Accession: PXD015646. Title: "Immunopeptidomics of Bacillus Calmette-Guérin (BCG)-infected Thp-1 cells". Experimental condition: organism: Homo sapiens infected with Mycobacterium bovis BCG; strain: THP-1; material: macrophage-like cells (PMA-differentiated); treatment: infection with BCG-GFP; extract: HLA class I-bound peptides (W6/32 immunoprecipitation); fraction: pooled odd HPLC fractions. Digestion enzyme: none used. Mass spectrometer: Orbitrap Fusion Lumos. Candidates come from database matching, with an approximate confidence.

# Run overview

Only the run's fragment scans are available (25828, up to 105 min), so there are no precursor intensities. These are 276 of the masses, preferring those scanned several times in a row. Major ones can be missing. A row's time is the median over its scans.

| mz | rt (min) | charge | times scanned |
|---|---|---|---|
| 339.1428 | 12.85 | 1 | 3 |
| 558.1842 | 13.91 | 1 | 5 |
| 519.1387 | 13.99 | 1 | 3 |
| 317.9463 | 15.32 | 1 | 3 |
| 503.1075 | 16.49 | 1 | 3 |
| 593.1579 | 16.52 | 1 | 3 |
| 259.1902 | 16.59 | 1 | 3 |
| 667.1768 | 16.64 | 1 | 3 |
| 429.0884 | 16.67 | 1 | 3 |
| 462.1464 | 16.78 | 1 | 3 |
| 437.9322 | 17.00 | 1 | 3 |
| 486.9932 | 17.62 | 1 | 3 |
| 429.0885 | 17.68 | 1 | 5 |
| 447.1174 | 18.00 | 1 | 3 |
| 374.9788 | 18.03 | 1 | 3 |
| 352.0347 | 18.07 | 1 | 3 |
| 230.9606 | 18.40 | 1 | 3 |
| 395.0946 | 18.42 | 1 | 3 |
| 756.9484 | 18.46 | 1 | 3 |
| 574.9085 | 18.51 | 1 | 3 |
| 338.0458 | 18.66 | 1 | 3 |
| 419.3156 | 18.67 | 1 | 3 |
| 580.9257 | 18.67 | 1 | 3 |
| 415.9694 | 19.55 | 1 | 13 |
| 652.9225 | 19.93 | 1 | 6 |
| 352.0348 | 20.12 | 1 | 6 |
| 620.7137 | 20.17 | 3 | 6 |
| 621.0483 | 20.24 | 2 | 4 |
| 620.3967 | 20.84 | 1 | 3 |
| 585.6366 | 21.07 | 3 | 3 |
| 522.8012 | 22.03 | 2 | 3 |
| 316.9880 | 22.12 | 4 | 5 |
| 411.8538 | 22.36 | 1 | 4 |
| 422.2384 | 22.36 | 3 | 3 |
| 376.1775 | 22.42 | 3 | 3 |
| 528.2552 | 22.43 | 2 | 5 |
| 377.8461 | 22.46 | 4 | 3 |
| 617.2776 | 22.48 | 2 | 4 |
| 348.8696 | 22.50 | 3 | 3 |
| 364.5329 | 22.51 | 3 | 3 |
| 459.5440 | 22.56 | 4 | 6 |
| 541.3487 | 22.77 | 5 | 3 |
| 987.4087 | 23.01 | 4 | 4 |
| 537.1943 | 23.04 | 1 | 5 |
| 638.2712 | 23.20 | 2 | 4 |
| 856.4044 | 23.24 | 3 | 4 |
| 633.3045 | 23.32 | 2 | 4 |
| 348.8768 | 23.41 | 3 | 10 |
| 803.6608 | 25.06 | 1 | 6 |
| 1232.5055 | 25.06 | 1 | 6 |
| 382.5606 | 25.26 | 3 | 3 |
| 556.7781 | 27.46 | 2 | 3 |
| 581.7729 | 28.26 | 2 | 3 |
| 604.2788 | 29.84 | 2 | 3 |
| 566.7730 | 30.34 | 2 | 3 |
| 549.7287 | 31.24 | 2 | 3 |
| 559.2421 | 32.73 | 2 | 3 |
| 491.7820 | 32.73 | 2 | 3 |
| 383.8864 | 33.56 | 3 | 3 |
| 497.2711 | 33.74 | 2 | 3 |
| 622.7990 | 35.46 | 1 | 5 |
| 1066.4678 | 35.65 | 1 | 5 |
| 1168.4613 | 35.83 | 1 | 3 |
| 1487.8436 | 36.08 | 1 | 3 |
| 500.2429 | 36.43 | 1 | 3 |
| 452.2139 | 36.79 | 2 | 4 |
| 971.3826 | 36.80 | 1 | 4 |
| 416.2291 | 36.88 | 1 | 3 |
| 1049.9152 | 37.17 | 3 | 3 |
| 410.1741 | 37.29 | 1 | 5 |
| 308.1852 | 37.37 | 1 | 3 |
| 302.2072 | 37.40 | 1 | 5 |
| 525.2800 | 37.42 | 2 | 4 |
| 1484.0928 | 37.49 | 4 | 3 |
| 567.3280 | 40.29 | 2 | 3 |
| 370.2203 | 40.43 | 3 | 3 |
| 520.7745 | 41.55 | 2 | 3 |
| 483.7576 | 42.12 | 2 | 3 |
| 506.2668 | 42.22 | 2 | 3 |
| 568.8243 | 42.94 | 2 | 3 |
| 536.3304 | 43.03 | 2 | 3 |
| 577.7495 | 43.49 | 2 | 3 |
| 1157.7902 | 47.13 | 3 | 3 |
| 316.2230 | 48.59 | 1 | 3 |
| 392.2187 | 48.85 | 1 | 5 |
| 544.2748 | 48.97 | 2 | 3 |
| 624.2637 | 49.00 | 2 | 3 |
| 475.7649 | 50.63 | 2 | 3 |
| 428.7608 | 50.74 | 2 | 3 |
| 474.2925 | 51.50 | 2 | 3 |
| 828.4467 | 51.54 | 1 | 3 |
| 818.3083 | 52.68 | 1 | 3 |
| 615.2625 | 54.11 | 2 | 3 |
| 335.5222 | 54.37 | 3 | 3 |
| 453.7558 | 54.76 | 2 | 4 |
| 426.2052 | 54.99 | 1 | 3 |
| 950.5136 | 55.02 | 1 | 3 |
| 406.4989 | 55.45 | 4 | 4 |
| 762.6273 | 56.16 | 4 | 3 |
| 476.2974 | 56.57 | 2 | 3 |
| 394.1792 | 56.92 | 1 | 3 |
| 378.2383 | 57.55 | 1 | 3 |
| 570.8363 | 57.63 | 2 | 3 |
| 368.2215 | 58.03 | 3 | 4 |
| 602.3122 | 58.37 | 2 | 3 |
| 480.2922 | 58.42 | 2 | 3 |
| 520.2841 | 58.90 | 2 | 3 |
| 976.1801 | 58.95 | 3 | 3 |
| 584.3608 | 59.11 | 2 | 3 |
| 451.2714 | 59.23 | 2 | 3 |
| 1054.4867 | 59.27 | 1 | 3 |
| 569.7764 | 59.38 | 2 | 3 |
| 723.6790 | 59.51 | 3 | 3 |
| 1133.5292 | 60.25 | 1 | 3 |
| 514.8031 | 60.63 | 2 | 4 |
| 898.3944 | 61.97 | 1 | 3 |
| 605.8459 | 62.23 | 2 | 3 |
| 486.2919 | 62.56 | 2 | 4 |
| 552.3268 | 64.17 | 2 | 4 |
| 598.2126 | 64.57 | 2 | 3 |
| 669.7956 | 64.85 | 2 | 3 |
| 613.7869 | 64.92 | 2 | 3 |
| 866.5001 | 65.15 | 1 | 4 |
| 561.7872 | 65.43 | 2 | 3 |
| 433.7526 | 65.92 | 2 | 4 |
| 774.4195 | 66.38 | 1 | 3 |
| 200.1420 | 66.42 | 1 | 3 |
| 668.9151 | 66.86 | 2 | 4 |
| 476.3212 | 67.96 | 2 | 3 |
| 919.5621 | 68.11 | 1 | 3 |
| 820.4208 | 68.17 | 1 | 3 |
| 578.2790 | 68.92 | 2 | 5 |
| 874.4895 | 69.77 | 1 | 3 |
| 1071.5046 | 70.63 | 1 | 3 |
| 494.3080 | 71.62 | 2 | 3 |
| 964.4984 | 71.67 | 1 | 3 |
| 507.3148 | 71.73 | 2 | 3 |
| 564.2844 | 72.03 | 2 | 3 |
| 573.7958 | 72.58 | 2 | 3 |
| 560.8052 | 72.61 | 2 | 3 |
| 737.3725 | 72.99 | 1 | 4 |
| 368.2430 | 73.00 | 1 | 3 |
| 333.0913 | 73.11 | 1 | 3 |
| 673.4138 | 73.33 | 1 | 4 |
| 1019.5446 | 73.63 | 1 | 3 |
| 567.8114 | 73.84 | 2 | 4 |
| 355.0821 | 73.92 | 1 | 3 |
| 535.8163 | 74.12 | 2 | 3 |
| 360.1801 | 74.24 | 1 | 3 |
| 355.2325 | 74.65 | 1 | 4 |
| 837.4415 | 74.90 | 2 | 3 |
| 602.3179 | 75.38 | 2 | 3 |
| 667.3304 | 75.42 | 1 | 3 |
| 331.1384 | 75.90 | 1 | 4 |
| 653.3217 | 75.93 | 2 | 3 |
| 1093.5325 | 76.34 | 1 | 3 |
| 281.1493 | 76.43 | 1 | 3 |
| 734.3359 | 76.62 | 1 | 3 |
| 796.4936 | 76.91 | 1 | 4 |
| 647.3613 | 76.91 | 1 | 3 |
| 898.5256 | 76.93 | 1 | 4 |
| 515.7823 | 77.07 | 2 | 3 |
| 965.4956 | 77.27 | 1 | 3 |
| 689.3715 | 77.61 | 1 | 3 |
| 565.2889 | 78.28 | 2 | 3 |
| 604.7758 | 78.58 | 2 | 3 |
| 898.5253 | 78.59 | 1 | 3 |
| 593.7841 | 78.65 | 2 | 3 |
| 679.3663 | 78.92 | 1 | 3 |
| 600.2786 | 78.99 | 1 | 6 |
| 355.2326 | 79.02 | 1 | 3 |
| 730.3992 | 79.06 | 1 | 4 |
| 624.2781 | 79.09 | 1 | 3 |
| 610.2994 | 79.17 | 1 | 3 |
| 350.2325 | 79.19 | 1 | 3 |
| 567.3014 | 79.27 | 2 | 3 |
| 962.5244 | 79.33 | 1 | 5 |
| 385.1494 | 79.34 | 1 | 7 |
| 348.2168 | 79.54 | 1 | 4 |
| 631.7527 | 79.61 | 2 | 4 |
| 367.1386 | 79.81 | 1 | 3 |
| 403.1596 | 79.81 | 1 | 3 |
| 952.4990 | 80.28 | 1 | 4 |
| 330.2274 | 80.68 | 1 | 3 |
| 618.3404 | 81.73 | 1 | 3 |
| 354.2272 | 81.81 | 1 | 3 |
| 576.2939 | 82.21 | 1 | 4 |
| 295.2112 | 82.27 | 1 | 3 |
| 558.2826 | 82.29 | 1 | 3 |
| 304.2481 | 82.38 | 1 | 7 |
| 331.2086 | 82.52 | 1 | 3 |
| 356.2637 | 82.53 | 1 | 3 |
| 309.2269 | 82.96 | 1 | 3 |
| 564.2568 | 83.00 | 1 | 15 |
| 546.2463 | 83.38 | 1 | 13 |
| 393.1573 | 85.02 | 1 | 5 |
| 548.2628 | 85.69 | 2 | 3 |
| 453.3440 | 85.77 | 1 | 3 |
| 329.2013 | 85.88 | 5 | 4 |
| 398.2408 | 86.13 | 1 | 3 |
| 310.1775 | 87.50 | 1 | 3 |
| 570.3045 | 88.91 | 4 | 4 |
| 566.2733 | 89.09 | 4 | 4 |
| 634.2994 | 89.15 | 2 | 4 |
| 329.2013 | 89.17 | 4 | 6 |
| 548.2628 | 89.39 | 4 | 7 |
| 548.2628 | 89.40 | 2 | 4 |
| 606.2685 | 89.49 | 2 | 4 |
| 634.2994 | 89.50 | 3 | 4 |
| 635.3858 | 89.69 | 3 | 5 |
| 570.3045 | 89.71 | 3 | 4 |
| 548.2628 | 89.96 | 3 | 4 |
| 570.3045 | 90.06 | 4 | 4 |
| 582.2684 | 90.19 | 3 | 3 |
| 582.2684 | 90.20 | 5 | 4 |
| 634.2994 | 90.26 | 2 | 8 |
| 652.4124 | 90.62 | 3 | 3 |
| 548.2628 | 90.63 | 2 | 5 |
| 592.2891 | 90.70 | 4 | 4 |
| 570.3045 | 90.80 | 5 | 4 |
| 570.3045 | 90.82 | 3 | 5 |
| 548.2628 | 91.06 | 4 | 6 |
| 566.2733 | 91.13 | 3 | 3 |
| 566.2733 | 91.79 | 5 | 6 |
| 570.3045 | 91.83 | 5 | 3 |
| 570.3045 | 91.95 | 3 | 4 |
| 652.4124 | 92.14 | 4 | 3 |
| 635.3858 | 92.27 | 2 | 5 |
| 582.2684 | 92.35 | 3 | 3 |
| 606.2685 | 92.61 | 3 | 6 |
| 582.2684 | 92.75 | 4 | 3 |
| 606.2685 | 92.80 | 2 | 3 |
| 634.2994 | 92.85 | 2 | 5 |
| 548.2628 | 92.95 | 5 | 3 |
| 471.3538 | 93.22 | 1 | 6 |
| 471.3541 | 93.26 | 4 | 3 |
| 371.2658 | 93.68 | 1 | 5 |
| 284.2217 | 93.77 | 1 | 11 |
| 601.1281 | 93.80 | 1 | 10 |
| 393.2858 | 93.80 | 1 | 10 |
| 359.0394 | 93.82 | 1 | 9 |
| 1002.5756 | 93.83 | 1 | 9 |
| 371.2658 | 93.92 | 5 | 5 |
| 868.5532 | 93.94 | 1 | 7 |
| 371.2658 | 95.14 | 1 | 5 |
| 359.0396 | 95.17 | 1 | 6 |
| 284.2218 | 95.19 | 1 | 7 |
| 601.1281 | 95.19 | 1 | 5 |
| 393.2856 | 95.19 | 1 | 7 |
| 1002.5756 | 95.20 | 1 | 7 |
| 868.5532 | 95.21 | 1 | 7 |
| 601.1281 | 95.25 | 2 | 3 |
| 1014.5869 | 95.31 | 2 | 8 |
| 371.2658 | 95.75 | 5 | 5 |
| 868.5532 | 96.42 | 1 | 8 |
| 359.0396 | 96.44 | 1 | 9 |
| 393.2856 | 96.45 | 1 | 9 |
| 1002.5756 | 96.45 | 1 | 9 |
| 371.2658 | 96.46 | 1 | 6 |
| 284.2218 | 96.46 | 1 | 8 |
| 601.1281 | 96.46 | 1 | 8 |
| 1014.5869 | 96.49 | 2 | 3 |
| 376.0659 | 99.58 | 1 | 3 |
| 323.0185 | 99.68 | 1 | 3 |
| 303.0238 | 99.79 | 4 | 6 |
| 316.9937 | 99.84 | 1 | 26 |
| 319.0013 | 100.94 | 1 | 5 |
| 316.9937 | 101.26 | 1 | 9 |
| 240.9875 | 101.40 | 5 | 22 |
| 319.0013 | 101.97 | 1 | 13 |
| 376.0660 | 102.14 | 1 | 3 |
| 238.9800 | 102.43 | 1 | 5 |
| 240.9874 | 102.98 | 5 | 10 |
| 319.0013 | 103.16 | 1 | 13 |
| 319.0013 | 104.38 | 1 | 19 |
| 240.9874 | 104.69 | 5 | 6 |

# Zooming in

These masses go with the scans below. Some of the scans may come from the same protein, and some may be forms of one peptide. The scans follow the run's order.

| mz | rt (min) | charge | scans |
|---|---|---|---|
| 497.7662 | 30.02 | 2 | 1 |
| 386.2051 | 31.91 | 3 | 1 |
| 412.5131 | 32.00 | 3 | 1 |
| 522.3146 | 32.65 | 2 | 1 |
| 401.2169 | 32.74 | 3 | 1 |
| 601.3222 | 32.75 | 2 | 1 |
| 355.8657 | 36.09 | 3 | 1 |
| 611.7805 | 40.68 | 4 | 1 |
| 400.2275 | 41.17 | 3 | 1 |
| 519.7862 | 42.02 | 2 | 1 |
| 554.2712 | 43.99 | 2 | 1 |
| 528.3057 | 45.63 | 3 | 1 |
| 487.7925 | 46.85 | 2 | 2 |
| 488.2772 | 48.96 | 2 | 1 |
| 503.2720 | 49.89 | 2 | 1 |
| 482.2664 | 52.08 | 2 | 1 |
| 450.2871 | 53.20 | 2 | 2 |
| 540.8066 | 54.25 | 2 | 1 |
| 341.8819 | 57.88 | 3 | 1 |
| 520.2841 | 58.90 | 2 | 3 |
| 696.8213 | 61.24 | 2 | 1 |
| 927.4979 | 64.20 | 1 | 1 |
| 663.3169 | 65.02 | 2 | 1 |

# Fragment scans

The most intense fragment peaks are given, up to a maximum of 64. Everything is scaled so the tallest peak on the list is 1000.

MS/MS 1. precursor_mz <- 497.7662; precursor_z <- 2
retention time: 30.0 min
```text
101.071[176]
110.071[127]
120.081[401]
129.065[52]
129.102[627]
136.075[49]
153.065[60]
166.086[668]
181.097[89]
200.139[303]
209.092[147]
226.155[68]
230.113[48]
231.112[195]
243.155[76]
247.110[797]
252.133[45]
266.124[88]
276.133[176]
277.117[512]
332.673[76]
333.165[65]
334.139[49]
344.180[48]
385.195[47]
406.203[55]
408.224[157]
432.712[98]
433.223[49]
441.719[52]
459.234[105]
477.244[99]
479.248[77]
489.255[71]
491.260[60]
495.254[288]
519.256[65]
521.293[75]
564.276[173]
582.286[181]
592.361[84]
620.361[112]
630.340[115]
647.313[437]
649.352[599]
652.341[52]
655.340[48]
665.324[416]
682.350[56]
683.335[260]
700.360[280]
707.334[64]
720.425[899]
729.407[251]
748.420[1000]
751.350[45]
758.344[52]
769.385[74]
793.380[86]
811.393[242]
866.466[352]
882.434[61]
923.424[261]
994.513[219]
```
Fragment assignments: 247.110 -> y2 | 630.340 -> y5 | 729.407 -> y6 | 866.466 -> y7 | 129.065 -> b2 | 266.124 -> b3 | 521.293 -> b5 | 649.352 -> b6 | 748.420 -> b7 | 101.071 -> a2 | 720.425 -> a7 | 489.255 -> p-NH3++ | 110.071 -> immonium H
Rank 1: GAHVRQVPM
Confidence in the match: very high, 99%
Apparently also in the isolation window: LAKDHSPDL [z=2] - 344.180 -> y3 | 652.341 -> b6 | 811.393 -> y7 | 882.434 -> y8

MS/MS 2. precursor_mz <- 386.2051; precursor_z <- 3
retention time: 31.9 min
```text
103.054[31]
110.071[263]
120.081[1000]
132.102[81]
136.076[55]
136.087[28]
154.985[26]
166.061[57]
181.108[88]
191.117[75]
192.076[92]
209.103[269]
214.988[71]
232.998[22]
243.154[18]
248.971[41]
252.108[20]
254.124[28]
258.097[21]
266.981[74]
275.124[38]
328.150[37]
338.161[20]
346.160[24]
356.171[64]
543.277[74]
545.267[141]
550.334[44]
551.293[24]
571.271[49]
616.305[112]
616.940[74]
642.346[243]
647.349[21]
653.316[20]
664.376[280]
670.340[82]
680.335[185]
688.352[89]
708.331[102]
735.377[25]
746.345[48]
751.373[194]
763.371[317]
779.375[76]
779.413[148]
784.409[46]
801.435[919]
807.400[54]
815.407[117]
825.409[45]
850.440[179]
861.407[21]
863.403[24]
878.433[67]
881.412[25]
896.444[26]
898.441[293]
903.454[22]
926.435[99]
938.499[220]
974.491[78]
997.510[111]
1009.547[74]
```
Fragment assignments: 132.102 -> y1 | 550.334 -> y4 | 664.376 -> y5 | 801.435 -> y6 | 938.499 -> y7 | 356.171 -> b3 | 763.371 -> b6 | 926.435 -> b7 | 647.349 -> y5-NH3 | 784.409 -> y6-NH3 | 338.161 -> b3-H2O | 746.345 -> b6-NH3 | 191.117 -> a2 | 735.377 -> a6 | 898.441 -> a7 | 181.108 -> int(AH-CO) | 209.103 -> int(AH) | 252.108 -> int(HN) | 275.124 -> int(HH) | 346.160 -> int(AHH) | 545.267 -> int(HHNR) | 571.271 -> int(HNRY) | 110.071 -> immonium H | 120.081 -> immonium F | 136.076 -> immonium Y
Rank 1: FAHHNRYVL
Confidence in the match: very high, 99%

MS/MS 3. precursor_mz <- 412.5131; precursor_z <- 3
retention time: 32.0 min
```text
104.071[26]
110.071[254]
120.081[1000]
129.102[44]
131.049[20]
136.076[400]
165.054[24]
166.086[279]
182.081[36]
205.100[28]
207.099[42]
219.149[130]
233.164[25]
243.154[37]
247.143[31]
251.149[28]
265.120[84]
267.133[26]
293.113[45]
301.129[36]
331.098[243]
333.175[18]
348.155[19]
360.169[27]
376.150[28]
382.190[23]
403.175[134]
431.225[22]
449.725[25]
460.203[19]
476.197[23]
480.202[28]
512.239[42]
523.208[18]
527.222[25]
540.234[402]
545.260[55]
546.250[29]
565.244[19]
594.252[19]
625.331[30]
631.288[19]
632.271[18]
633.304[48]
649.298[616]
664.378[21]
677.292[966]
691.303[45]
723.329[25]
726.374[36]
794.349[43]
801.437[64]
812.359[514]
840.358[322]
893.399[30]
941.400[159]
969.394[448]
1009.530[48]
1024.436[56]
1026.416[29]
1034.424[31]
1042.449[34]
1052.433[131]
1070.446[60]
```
Fragment assignments: 166.086 -> y1 | 267.133 -> y2 | 403.175 -> b3 | 540.234 -> b4 | 677.292 -> b5 | 840.358 -> b6 | 969.394 -> b7 | 1070.446 -> b8 | 523.208 -> b4-NH3 | 476.197 -> b7-H2O++ | 1052.433 -> b8-H2O | 512.239 -> a4 | 649.298 -> a5 | 812.359 -> a6 | 941.400 -> a7 | 1042.449 -> a8 | 265.120 -> int(YE-CO) | 293.113 -> int(YE) | 301.129 -> int(HY) | 431.225 -> int(RHH) | 546.250 -> int(DRHH) | 110.071 -> immonium H | 120.081 -> immonium F | 136.076 -> immonium Y
Rank 1: MDRHHYETF
Confidence in the match: very high, 99%

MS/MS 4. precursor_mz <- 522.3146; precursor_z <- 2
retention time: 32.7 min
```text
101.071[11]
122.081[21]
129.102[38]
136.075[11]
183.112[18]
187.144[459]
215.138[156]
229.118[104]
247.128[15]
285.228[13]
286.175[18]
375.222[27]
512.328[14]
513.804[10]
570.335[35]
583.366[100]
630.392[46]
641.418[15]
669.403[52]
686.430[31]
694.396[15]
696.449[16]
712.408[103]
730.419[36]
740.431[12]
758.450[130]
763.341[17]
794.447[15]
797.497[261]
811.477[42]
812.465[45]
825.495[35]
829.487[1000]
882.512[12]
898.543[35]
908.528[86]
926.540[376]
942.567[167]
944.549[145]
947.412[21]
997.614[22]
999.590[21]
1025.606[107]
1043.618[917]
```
Fragment assignments: 247.128 -> y2 | 375.222 -> y3 | 630.392 -> y5 | 758.450 -> y6 | 829.487 -> y7 | 942.567 -> y8 | 215.138 -> b2 | 286.175 -> b3 | 570.335 -> b5 | 669.403 -> b6 | 797.497 -> b7 | 926.540 -> b8 | 229.118 -> y2-H2O | 811.477 -> y7-H2O | 812.465 -> y7-NH3 | 908.528 -> b8-H2O | 187.144 -> a2 | 898.543 -> a8 | 513.804 -> p-NH3++ | 1043.618 -> p | 512.328 -> int(QRVK) | 101.071 -> immonium Q
Rank 1: TLAQRVKEV
Confidence in the match: very high, 99%

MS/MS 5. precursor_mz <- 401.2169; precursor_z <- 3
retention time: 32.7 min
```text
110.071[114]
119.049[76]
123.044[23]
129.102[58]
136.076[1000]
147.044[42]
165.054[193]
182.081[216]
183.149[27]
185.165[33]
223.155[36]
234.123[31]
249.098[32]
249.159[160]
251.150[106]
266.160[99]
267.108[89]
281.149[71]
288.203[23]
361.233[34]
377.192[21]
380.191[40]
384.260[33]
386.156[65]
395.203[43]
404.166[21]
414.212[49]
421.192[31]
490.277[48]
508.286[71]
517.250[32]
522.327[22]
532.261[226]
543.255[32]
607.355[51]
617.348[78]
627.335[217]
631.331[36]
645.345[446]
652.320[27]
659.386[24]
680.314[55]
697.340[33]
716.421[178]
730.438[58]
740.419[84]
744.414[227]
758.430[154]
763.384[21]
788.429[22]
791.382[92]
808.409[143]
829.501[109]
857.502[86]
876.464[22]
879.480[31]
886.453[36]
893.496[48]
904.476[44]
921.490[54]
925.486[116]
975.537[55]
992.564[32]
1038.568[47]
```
Fragment assignments: 182.081 -> y1 | 281.149 -> y2 | 522.327 -> y4 | 659.386 -> y5 | 788.429 -> y6 | 925.486 -> y7 | 1038.568 -> y8 | 414.212 -> b3 | 543.255 -> b4 | 680.314 -> b5 | 808.409 -> b6 | 921.490 -> b7 | 791.382 -> b6-NH3 | 249.159 -> a2 | 652.320 -> a5 | 893.496 -> a7 | 377.192 -> int(EHK-H2O) | 380.191 -> int(LHE) | 386.156 -> int(HEH-H2O) | 395.203 -> int(EHK) | 404.166 -> int(HEH) | 508.286 -> int(EHKI) | 517.250 -> int(LHEH) | 532.261 -> int(HEHK) | 110.071 -> immonium H | 136.076 -> immonium Y
Rank 1: YLHEHKIVY
Confidence in the match: very high, 99%

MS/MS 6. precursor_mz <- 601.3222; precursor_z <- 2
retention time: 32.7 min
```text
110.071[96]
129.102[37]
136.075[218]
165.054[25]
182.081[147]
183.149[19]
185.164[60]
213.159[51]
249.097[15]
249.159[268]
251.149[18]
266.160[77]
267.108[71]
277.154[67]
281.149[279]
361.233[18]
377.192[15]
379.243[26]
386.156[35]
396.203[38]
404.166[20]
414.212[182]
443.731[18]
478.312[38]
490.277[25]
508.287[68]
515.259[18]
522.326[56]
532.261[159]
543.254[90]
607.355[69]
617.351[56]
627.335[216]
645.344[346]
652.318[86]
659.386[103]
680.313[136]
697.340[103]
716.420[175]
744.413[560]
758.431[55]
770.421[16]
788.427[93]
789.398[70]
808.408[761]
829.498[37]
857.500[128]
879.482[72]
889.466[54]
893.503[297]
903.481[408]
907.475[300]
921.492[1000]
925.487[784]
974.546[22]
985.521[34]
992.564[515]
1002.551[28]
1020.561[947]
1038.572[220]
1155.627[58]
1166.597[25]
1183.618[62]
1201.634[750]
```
Same neutral mass as scan 5, in a different charge state and at about the same time. Shared peaks include scan 5's b7, y1, y2, y4, y5, y6, y7 and y8.
Fragment assignments: 182.081 -> y1 | 281.149 -> y2 | 522.326 -> y4 | 659.386 -> y5 | 788.427 -> y6 | 925.487 -> y7 | 1038.572 -> y8 | 277.154 -> b2 | 414.212 -> b3 | 543.254 -> b4 | 680.313 -> b5 | 808.408 -> b6 | 921.492 -> b7 | 1020.561 -> b8 | 770.421 -> y6-H2O | 907.475 -> y7-H2O | 396.203 -> b3-H2O | 903.481 -> b7-H2O | 1002.551 -> b8-H2O | 249.159 -> a2 | 515.259 -> a4 | 652.318 -> a5 | 992.564 -> a8 | 1201.634 -> p | 185.164 -> int(IV-CO) | 213.159 -> int(IV) | 249.097 -> int(HE-H2O) | 251.149 -> int(LH) | 266.160 -> int(HK) | 267.108 -> int(HE) | 379.243 -> int(HKI) | 386.156 -> int(HEH-H2O) | 404.166 -> int(HEH) | 478.312 -> int(HKIV) | 508.287 -> int(EHKI) | 532.261 -> int(HEHK) | 110.071 -> immonium H | 136.075 -> immonium Y
Rank 1: YLHEHKIVY
Confidence in the match: very high, 99%

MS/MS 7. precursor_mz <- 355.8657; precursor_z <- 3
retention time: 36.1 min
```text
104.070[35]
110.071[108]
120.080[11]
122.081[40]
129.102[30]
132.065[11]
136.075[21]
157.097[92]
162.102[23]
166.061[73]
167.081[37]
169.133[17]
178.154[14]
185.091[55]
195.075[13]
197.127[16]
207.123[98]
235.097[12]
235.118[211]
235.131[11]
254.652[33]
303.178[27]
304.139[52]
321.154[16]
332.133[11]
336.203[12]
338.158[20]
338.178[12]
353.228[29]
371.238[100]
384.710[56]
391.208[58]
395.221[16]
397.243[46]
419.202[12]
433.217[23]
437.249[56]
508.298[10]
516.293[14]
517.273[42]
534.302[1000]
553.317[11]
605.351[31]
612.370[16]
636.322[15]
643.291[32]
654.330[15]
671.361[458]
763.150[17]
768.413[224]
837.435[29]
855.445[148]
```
Fragment assignments: 338.178 -> y2 | 437.249 -> y3 | 534.302 -> y4 | 671.361 -> y5 | 768.413 -> y6 | 384.710 -> y6++ | 855.445 -> y7 | 321.154 -> y2-NH3 | 516.293 -> y4-H2O | 517.273 -> y4-NH3 | 654.330 -> y5-NH3 | 837.435 -> y7-H2O | 157.097 -> int(PS-CO) | 167.081 -> int(PS-H2O) | 169.133 -> int(PV-CO) | 185.091 -> int(PS) | 197.127 -> int(PV) | 207.123 -> int(PH-CO) | 235.118 -> int(PH) | 353.228 -> int(PVR) | 419.202 -> int(PSPH) | 110.071 -> immonium H | 136.075 -> immonium Y
Rank 1: LPSPHPVRY
Confidence in the match: very high, 99%

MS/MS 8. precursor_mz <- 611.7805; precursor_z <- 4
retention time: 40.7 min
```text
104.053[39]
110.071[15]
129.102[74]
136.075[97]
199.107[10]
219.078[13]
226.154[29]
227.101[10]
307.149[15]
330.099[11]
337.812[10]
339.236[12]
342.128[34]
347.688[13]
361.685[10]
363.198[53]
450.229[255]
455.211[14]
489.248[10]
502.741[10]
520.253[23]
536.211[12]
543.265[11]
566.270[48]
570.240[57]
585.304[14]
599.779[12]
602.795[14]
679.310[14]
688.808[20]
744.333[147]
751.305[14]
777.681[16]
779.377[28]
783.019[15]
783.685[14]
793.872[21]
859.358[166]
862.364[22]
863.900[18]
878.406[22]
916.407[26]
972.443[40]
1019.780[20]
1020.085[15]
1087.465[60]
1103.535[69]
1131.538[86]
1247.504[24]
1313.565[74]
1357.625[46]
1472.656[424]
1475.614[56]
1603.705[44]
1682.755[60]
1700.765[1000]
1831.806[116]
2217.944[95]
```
Fragment assignments: 363.198 -> y3 | 450.229 -> y4 | 307.149 -> y5++ | 744.333 -> y6 | 859.358 -> y7 | 972.443 -> y8 | 1087.465 -> y9 | 1313.565 -> y11 | 783.019 -> y20+++ | 226.154 -> b2 | 339.236 -> b3 | 585.304 -> b5 | 361.685 -> b6++ | 779.377 -> b7 | 1131.538 -> b10 | 566.270 -> b10++ | 1357.625 -> b12 | 679.310 -> b12++ | 1472.656 -> b13 | 1700.765 -> b15 | 1831.806 -> b16 | 916.407 -> b16++ | 1682.755 -> b15-H2O | 1103.535 -> a10 | 199.107 -> int(PE-CO) | 227.101 -> int(PE) | 342.128 -> int(PED) | 455.211 -> int(PEDI) | 570.240 -> int(PEDID) | 104.053 -> immonium M | 110.071 -> immonium H | 136.075 -> immonium Y
Rank 1: PKLMDHGQSHPEDIDMYSTRS
Confidence in the match: very high, 99%

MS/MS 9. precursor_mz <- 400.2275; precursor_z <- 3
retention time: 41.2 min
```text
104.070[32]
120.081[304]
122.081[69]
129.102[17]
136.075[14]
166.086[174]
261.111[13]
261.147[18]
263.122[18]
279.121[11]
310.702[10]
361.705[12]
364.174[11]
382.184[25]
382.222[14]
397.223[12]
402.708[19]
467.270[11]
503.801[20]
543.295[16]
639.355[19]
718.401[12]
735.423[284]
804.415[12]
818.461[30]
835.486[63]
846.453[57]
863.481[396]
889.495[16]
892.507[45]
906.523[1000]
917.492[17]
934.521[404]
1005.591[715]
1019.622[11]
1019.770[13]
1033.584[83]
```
Fragment assignments: 166.086 -> y1 | 543.295 -> y9++ | 310.702 -> b5++ | 735.423 -> b6 | 863.481 -> b7 | 934.521 -> b8 | 1033.584 -> b9 | 718.401 -> b6-NH3 | 846.453 -> b7-NH3 | 917.492 -> b8-NH3 | 835.486 -> a7 | 906.523 -> a8 | 1005.591 -> a9 | 120.081 -> immonium F
Rank 1: LPRPRDQAVF
Confidence in the match: very high, 99%

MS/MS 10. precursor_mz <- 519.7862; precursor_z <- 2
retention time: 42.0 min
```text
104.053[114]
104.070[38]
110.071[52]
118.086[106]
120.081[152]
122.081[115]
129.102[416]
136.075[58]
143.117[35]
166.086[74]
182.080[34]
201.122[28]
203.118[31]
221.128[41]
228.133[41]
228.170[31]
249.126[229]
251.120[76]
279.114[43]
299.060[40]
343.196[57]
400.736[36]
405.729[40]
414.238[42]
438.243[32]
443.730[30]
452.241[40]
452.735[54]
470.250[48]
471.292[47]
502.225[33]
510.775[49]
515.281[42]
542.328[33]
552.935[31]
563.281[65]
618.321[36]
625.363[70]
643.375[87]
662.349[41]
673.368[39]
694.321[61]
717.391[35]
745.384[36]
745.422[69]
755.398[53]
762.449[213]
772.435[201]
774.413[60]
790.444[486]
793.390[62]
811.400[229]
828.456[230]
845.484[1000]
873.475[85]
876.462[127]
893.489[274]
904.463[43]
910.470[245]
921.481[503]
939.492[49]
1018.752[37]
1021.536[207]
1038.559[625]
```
Fragment assignments: 118.086 -> y1 | 249.126 -> y2 | 811.400 -> y7 | 910.470 -> y8 | 228.170 -> b2 | 343.196 -> b3 | 471.292 -> b4 | 542.328 -> b5 | 643.375 -> b6 | 790.444 -> b7 | 921.481 -> b8 | 793.390 -> y7-H2O | 625.363 -> b6-H2O | 772.435 -> b7-H2O | 904.463 -> b8-NH3 | 452.241 -> b8-H2O++ | 452.735 -> b8-NH3++ | 762.449 -> a7 | 893.489 -> a8 | 510.775 -> p-H2O++ | 1038.559 -> p | 104.053 -> immonium M | 120.081 -> immonium F
Rank 1: KVDKATFMV
Confidence in the match: very high, 99%

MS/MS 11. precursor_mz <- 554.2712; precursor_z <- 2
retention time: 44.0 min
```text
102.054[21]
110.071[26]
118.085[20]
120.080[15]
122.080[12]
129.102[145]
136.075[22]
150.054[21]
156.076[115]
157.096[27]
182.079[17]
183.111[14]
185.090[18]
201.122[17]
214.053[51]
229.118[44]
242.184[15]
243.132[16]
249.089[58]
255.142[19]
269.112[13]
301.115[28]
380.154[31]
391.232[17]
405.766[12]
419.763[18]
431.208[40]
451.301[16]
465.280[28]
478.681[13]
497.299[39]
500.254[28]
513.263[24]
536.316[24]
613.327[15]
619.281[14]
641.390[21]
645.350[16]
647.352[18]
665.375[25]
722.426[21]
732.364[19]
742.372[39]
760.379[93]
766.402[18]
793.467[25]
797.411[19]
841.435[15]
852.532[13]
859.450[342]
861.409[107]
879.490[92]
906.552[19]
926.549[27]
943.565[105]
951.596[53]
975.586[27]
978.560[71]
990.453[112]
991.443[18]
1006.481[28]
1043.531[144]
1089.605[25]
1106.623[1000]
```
Fragment assignments: 118.085 -> y1 | 645.350 -> y5 | 760.379 -> y6 | 859.450 -> y7 | 1006.481 -> y8 | 249.089 -> b2 | 619.281 -> b5 | 732.364 -> b6 | 861.409 -> b7 | 431.208 -> b7++ | 990.453 -> b8 | 229.118 -> y2-H2O | 742.372 -> y6-H2O | 841.435 -> y7-H2O | 185.090 -> b2-CH4SO | 797.411 -> b7-CH4SO | 102.054 -> immonium E
Rank 1: TM[Oxidation]VDRIEEV
Confidence in the match: very high, 99%

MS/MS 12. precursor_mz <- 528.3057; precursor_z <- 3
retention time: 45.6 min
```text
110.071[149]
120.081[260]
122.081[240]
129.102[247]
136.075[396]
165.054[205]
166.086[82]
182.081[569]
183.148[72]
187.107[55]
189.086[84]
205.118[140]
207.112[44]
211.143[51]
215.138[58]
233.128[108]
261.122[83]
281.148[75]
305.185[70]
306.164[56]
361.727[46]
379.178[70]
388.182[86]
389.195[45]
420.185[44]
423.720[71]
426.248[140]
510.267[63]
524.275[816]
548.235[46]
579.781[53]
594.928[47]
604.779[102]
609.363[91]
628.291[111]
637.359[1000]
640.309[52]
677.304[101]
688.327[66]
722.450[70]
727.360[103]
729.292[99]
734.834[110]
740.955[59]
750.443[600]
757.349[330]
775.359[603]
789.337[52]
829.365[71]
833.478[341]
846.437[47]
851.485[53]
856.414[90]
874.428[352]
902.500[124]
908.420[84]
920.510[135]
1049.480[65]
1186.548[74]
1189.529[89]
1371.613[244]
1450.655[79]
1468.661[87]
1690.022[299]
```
Fragment assignments: none made
Rank 1: not identified

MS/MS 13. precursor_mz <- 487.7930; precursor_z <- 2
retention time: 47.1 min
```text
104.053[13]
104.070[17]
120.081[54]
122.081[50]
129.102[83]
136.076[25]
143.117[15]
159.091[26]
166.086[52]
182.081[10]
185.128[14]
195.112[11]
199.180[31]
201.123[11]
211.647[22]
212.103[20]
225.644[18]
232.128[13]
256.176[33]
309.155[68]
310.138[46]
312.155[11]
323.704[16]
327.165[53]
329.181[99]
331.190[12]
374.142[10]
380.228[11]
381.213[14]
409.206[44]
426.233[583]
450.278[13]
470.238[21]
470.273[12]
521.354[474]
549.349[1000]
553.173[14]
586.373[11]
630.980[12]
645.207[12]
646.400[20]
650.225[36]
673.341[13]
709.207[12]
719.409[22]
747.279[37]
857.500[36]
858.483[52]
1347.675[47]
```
Fragment assignments: 232.128 -> y2 | 329.181 -> y3 | 426.233 -> y4 | 719.409 -> y7 | 256.176 -> b2 | 450.278 -> b4 | 225.644 -> b4++ | 549.349 -> b5 | 646.400 -> b6 | 323.704 -> b6++ | 857.500 -> b8 | 312.155 -> y3-NH3 | 409.206 -> y4-NH3 | 521.354 -> a5 | 195.112 -> int(PP) | 212.103 -> int(PN) | 309.155 -> int(PPN)
Rank 1: RVPPVPPNV
Confidence in the match: very high, 99%

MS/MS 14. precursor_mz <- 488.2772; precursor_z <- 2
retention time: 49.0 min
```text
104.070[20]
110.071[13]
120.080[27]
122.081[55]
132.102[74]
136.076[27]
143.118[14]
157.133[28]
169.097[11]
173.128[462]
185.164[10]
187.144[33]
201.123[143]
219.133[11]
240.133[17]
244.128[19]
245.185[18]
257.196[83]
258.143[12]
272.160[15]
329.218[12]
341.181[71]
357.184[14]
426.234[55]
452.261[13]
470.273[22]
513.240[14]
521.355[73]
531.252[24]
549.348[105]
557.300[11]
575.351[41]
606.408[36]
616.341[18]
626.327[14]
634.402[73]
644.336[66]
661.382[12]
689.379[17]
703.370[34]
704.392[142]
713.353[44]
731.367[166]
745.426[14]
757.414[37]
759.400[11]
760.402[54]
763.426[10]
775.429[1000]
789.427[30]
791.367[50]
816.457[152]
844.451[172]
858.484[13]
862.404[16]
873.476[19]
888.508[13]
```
Fragment assignments: 132.102 -> y1 | 245.185 -> y2 | 575.351 -> y5 | 704.392 -> y6 | 775.429 -> y7 | 888.508 -> y8 | 201.123 -> b2 | 272.160 -> b3 | 557.300 -> b5 | 644.336 -> b6 | 731.367 -> b7 | 844.451 -> b8 | 757.414 -> y7-H2O | 626.327 -> b6-H2O | 713.353 -> b7-H2O | 357.184 -> b7-H2O++ | 173.128 -> a2 | 616.341 -> a6 | 703.370 -> a7 | 816.457 -> a8 | 470.273 -> int(LAER)
Rank 1: SLAERSSLL
Confidence in the match: very high, 99%

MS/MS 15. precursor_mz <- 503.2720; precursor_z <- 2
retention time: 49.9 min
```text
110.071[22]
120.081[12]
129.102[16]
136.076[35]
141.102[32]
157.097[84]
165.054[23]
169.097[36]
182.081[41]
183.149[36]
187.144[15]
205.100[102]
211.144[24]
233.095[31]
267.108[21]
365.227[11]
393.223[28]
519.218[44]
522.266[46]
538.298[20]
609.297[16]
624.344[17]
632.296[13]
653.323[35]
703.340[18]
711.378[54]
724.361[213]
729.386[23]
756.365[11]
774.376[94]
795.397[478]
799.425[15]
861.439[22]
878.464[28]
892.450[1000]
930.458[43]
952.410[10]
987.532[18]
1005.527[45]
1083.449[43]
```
Fragment assignments: 182.081 -> y1 | 538.298 -> y4 | 653.323 -> y5 | 724.361 -> y6 | 795.397 -> y7 | 892.450 -> y8 | 211.144 -> b2 | 624.344 -> b6 | 183.149 -> a2 | 1005.527 -> p | 141.102 -> int(PA-CO) | 169.097 -> int(PA) | 136.076 -> immonium Y
Rank 1: LPAADRLSY
Confidence in the match: very high, 99%

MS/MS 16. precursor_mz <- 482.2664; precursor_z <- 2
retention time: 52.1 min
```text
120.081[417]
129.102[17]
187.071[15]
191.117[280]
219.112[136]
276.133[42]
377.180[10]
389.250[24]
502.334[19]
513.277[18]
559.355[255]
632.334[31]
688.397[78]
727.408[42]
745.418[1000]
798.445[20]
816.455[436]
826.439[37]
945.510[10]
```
Fragment assignments: 389.250 -> y3 | 502.334 -> y4 | 559.355 -> y5 | 688.397 -> y6 | 745.418 -> y7 | 816.455 -> y8 | 219.112 -> b2 | 276.133 -> b3 | 727.408 -> y7-H2O | 798.445 -> y8-H2O | 191.117 -> a2 | 187.071 -> int(GE) | 120.081 -> immonium F
Rank 1: FAGEGLRTL
Confidence in the match: very high, 99%

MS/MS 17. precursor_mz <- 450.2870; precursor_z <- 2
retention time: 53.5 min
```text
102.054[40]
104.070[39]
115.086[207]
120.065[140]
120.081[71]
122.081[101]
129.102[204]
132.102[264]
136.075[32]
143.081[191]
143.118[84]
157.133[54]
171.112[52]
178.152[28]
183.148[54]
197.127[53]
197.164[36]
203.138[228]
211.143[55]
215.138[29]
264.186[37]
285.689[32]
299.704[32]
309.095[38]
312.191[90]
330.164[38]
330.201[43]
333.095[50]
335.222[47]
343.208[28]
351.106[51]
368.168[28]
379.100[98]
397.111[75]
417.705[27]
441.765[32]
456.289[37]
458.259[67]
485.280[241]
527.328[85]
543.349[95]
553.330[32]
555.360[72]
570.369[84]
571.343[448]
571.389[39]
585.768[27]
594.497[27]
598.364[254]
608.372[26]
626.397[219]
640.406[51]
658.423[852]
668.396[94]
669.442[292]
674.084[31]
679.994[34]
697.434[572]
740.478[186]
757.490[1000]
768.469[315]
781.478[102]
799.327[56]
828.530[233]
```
Fragment assignments: 132.102 -> y1 | 203.138 -> y2 | 571.389 -> y5 | 658.423 -> y6 | 757.490 -> y7 | 828.530 -> y8 | 143.081 -> b2 | 485.280 -> b5 | 598.364 -> b6 | 697.434 -> b7 | 768.469 -> b8 | 640.406 -> y6-H2O | 115.086 -> a2 | 570.369 -> a6 | 669.442 -> a7 | 740.478 -> a8 | 143.118 -> int(AV-CO) | 171.112 -> int(AV) | 343.208 -> int(VSR) | 456.289 -> int(VSRI)
Rank 1: AAVSRIVAL
Confidence in the match: very high, 99%

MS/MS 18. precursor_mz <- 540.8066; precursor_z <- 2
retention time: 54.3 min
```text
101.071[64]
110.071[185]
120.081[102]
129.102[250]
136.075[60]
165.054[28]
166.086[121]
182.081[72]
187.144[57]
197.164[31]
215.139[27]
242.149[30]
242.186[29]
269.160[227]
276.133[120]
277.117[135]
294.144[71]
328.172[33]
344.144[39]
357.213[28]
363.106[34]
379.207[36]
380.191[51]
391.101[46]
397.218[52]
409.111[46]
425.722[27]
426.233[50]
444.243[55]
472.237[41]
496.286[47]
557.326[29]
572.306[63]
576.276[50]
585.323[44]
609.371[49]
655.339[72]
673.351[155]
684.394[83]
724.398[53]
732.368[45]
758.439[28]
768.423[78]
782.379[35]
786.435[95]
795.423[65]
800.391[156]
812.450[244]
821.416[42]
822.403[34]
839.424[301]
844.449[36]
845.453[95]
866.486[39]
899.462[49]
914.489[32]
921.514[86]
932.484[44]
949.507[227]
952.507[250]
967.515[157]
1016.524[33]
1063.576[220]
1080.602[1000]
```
Fragment assignments: 269.160 -> y2 | 397.218 -> y3 | 496.286 -> y4 | 609.371 -> y5 | 724.398 -> y6 | 839.424 -> y7 | 952.507 -> y8 | 242.186 -> b2 | 357.213 -> b3 | 472.237 -> b4 | 585.323 -> b5 | 684.394 -> b6 | 812.450 -> b7 | 949.507 -> b8 | 379.207 -> y3-H2O | 380.191 -> y3-NH3 | 821.416 -> y7-H2O | 822.403 -> y7-NH3 | 795.423 -> b7-NH3 | 932.484 -> b8-NH3 | 444.243 -> a4 | 557.326 -> a5 | 921.514 -> a8 | 1080.602 -> p | 344.144 -> int(LDD) | 101.071 -> immonium Q | 110.071 -> immonium H
Rank 1: KLDDIVQHI
Confidence in the match: very high, 99%

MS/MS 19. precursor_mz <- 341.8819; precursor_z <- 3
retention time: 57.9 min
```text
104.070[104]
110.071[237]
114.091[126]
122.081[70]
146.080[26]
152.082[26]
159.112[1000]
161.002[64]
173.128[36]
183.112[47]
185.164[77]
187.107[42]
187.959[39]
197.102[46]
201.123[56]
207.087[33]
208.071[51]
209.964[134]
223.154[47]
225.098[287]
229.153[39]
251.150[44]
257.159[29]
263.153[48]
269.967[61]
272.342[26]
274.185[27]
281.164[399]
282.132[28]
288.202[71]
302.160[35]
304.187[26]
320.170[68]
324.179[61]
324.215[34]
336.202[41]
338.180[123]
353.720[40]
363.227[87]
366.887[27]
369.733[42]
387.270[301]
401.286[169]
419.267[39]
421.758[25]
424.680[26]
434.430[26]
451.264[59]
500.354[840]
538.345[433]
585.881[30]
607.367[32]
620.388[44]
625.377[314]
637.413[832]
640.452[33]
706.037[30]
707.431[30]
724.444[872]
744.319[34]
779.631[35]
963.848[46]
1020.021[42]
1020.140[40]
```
Fragment assignments: 274.185 -> y2 | 387.270 -> y3 | 500.354 -> y4 | 637.413 -> y5 | 724.444 -> y6 | 419.267 -> y7++ | 187.107 -> b2 | 257.159 -> y2-NH3 | 620.388 -> y5-NH3 | 353.720 -> y6-H2O++ | 159.112 -> a2 | 336.202 -> p-NH3+++ | 173.128 -> int(IS-CO) | 183.112 -> int(IS-H2O) | 197.102 -> int(SH-CO) | 201.123 -> int(IS) | 207.087 -> int(SH-H2O) | 223.154 -> int(HL-CO) | 225.098 -> int(SH) | 251.150 -> int(HL) | 320.170 -> int(ISH-H2O) | 338.180 -> int(ISH) | 451.264 -> int(ISHL) | 110.071 -> immonium H
Rank 1: SVISHLLRV
Confidence in the match: very high, 99%

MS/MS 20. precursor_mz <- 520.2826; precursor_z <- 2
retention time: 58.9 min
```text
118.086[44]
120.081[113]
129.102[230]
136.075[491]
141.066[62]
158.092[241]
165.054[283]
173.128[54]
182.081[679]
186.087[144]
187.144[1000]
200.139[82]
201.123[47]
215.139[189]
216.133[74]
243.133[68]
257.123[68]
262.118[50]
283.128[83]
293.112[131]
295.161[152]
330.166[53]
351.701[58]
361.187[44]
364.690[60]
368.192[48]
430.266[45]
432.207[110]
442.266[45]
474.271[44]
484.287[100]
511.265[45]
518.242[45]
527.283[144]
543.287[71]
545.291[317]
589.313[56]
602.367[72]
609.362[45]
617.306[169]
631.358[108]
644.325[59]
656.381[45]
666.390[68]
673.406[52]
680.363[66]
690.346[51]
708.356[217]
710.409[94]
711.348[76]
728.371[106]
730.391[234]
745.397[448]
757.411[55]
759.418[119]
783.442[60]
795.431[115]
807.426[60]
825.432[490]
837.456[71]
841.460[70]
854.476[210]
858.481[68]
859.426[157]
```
Fragment assignments: 182.081 -> y1 | 295.161 -> y2 | 783.442 -> y6 | 854.476 -> y7 | 186.087 -> b2 | 257.123 -> b3 | 484.287 -> b5 | 631.358 -> b6 | 745.397 -> b7 | 858.481 -> b8 | 837.456 -> y7-NH3 | 368.192 -> b4-NH3 | 728.371 -> b7-NH3 | 364.690 -> b7-NH3++ | 841.460 -> b8-NH3 | 158.092 -> a2 | 361.187 -> int(VFN) | 474.271 -> int(VFNL) | 120.081 -> immonium F | 136.075 -> immonium Y
Rank 1: NAAKVFNLY
Confidence in the match: very high, 99%
Apparently also in the isolation window: TLDTSKLYV [z=2] - 118.086 -> y1 | 215.139 -> b2 | 330.166 -> b3 | 518.242 -> b5 | 609.362 -> y5 | 710.409 -> y6 | 759.418 -> b7 | 825.432 -> y7

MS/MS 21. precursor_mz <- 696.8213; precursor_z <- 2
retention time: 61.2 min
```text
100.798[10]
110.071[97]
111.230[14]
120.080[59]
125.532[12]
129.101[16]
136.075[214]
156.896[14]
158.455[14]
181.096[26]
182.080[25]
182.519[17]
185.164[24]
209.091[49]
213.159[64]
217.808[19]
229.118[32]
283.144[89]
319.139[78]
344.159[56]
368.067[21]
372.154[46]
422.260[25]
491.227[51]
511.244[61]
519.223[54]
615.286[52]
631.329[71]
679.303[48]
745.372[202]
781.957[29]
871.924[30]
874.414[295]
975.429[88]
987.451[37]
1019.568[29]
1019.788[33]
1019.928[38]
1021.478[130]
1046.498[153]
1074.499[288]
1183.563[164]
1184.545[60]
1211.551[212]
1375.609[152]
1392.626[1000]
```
Fragment assignments: 182.080 -> y1 | 319.139 -> y2 | 631.329 -> y5 | 745.372 -> y6 | 874.414 -> y7 | 1021.478 -> y8 | 511.244 -> y8++ | 1184.545 -> y9 | 209.091 -> b2 | 372.154 -> b3 | 519.223 -> b4 | 975.429 -> b8 | 1074.499 -> b9 | 1211.551 -> b10 | 181.096 -> a2 | 344.159 -> a3 | 491.227 -> a4 | 1046.498 -> a9 | 1183.563 -> a10 | 1392.626 -> p | 110.071 -> immonium H | 120.080 -> immonium F | 136.075 -> immonium Y
Rank 1: [Gln->pyro-Glu]-QPYFENGRVHY
Confidence in the match: very high, 99%

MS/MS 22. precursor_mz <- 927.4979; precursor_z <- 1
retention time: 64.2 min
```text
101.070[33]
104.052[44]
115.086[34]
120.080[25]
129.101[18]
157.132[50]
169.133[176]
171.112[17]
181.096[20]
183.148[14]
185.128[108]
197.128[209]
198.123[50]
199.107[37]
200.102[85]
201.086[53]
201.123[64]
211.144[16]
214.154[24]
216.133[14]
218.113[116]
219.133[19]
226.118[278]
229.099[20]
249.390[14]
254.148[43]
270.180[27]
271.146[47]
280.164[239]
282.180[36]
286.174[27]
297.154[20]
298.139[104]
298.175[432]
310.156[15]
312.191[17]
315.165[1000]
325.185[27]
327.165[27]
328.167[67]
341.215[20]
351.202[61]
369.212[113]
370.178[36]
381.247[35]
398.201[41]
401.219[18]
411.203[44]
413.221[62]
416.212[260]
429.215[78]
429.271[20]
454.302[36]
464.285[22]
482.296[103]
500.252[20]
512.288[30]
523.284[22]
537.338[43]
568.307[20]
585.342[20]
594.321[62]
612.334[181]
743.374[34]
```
Fragment assignments: 218.113 -> y2 | 315.165 -> y3 | 416.212 -> y4 | 612.334 -> y6 | 743.374 -> y7 | 185.128 -> b2 | 413.221 -> b4 | 512.288 -> b5 | 200.102 -> y2-H2O | 297.154 -> y3-H2O | 398.201 -> y4-H2O | 594.321 -> y6-H2O | 157.132 -> a2 | 280.164 -> int(PVT-H2O) | 298.175 -> int(PVT) | 327.165 -> int(TPQ) | 328.167 -> int(MPV) | 429.215 -> int(MPVT) | 523.284 -> int(PVTPQ) | 101.070 -> immonium Q | 104.052 -> immonium M
Rank 1: ALMPVTPQA
Confidence in the match: very high, 99%

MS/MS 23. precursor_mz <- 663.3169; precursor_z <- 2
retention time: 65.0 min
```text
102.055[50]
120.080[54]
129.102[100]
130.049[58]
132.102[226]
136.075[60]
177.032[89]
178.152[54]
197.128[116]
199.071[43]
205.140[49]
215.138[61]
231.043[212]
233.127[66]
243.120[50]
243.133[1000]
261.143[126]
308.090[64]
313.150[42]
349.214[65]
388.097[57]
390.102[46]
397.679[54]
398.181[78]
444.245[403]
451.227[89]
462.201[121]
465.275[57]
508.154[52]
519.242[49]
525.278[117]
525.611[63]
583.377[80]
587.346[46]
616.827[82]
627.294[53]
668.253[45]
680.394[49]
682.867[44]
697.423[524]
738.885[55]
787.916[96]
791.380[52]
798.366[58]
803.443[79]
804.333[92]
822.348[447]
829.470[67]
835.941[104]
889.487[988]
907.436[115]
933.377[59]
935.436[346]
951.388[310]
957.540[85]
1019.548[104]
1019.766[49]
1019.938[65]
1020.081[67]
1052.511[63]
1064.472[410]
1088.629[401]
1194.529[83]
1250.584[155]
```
Fragment assignments: none made
Rank 1: no confident match

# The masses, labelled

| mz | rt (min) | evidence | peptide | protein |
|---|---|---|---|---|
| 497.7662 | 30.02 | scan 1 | GAHVRQVPM | PLD4 |
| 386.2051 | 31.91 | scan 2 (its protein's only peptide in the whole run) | FAHHNRYVL | FES (rests on one peptide) |
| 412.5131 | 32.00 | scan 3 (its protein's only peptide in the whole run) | MDRHHYETF | FAM20C (rests on one peptide) |
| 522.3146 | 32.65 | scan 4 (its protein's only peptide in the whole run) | TLAQRVKEV | AUP1 (rests on one peptide) |
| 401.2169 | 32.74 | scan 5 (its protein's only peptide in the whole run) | YLHEHKIVY | PKN2 (rests on one peptide) |
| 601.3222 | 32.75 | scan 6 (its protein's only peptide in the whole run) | YLHEHKIVY | PKN2 (rests on one peptide) |
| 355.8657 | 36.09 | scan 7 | LPSPHPVRY | CENPE |
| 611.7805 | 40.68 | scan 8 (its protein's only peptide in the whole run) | PKLMDHGQSHPEDIDMYSTRS | APOOL (rests on one peptide) |
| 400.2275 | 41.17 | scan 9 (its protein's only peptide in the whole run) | LPRPRDQAVF | MVP (rests on one peptide) |
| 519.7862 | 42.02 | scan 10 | KVDKATFMV | ARHGDIB |
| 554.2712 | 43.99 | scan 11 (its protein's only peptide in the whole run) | TM[Oxidation]VDRIEEV | KDM5A (rests on one peptide) |
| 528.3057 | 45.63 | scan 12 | unknown | - |
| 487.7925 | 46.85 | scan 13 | RVPPVPPNV | MTF2 |
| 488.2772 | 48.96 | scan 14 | SLAERSSLL | MACF1 |
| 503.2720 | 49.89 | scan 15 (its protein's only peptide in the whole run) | LPAADRLSY | PDLIM2 (rests on one peptide) |
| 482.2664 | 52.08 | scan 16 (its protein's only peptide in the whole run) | FAGEGLRTL | ATP8B4 (rests on one peptide) |
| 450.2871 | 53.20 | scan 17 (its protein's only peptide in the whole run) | AAVSRIVAL | TOR4A (rests on one peptide) |
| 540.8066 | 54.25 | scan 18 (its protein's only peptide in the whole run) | KLDDIVQHI | SPAG5 (rests on one peptide) |
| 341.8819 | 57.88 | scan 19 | SVISHLLRV | SNX4 |
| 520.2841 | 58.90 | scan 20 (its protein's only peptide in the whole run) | NAAKVFNLY | DPYSL2 (rests on one peptide) |
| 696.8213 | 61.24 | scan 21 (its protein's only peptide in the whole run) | [Gln->pyro-Glu]-QPYFENGRVHY | ARHGAP32 (rests on one peptide) |
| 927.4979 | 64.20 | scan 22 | ALMPVTPQA | PRKD3 |
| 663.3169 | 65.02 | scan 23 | unknown | - |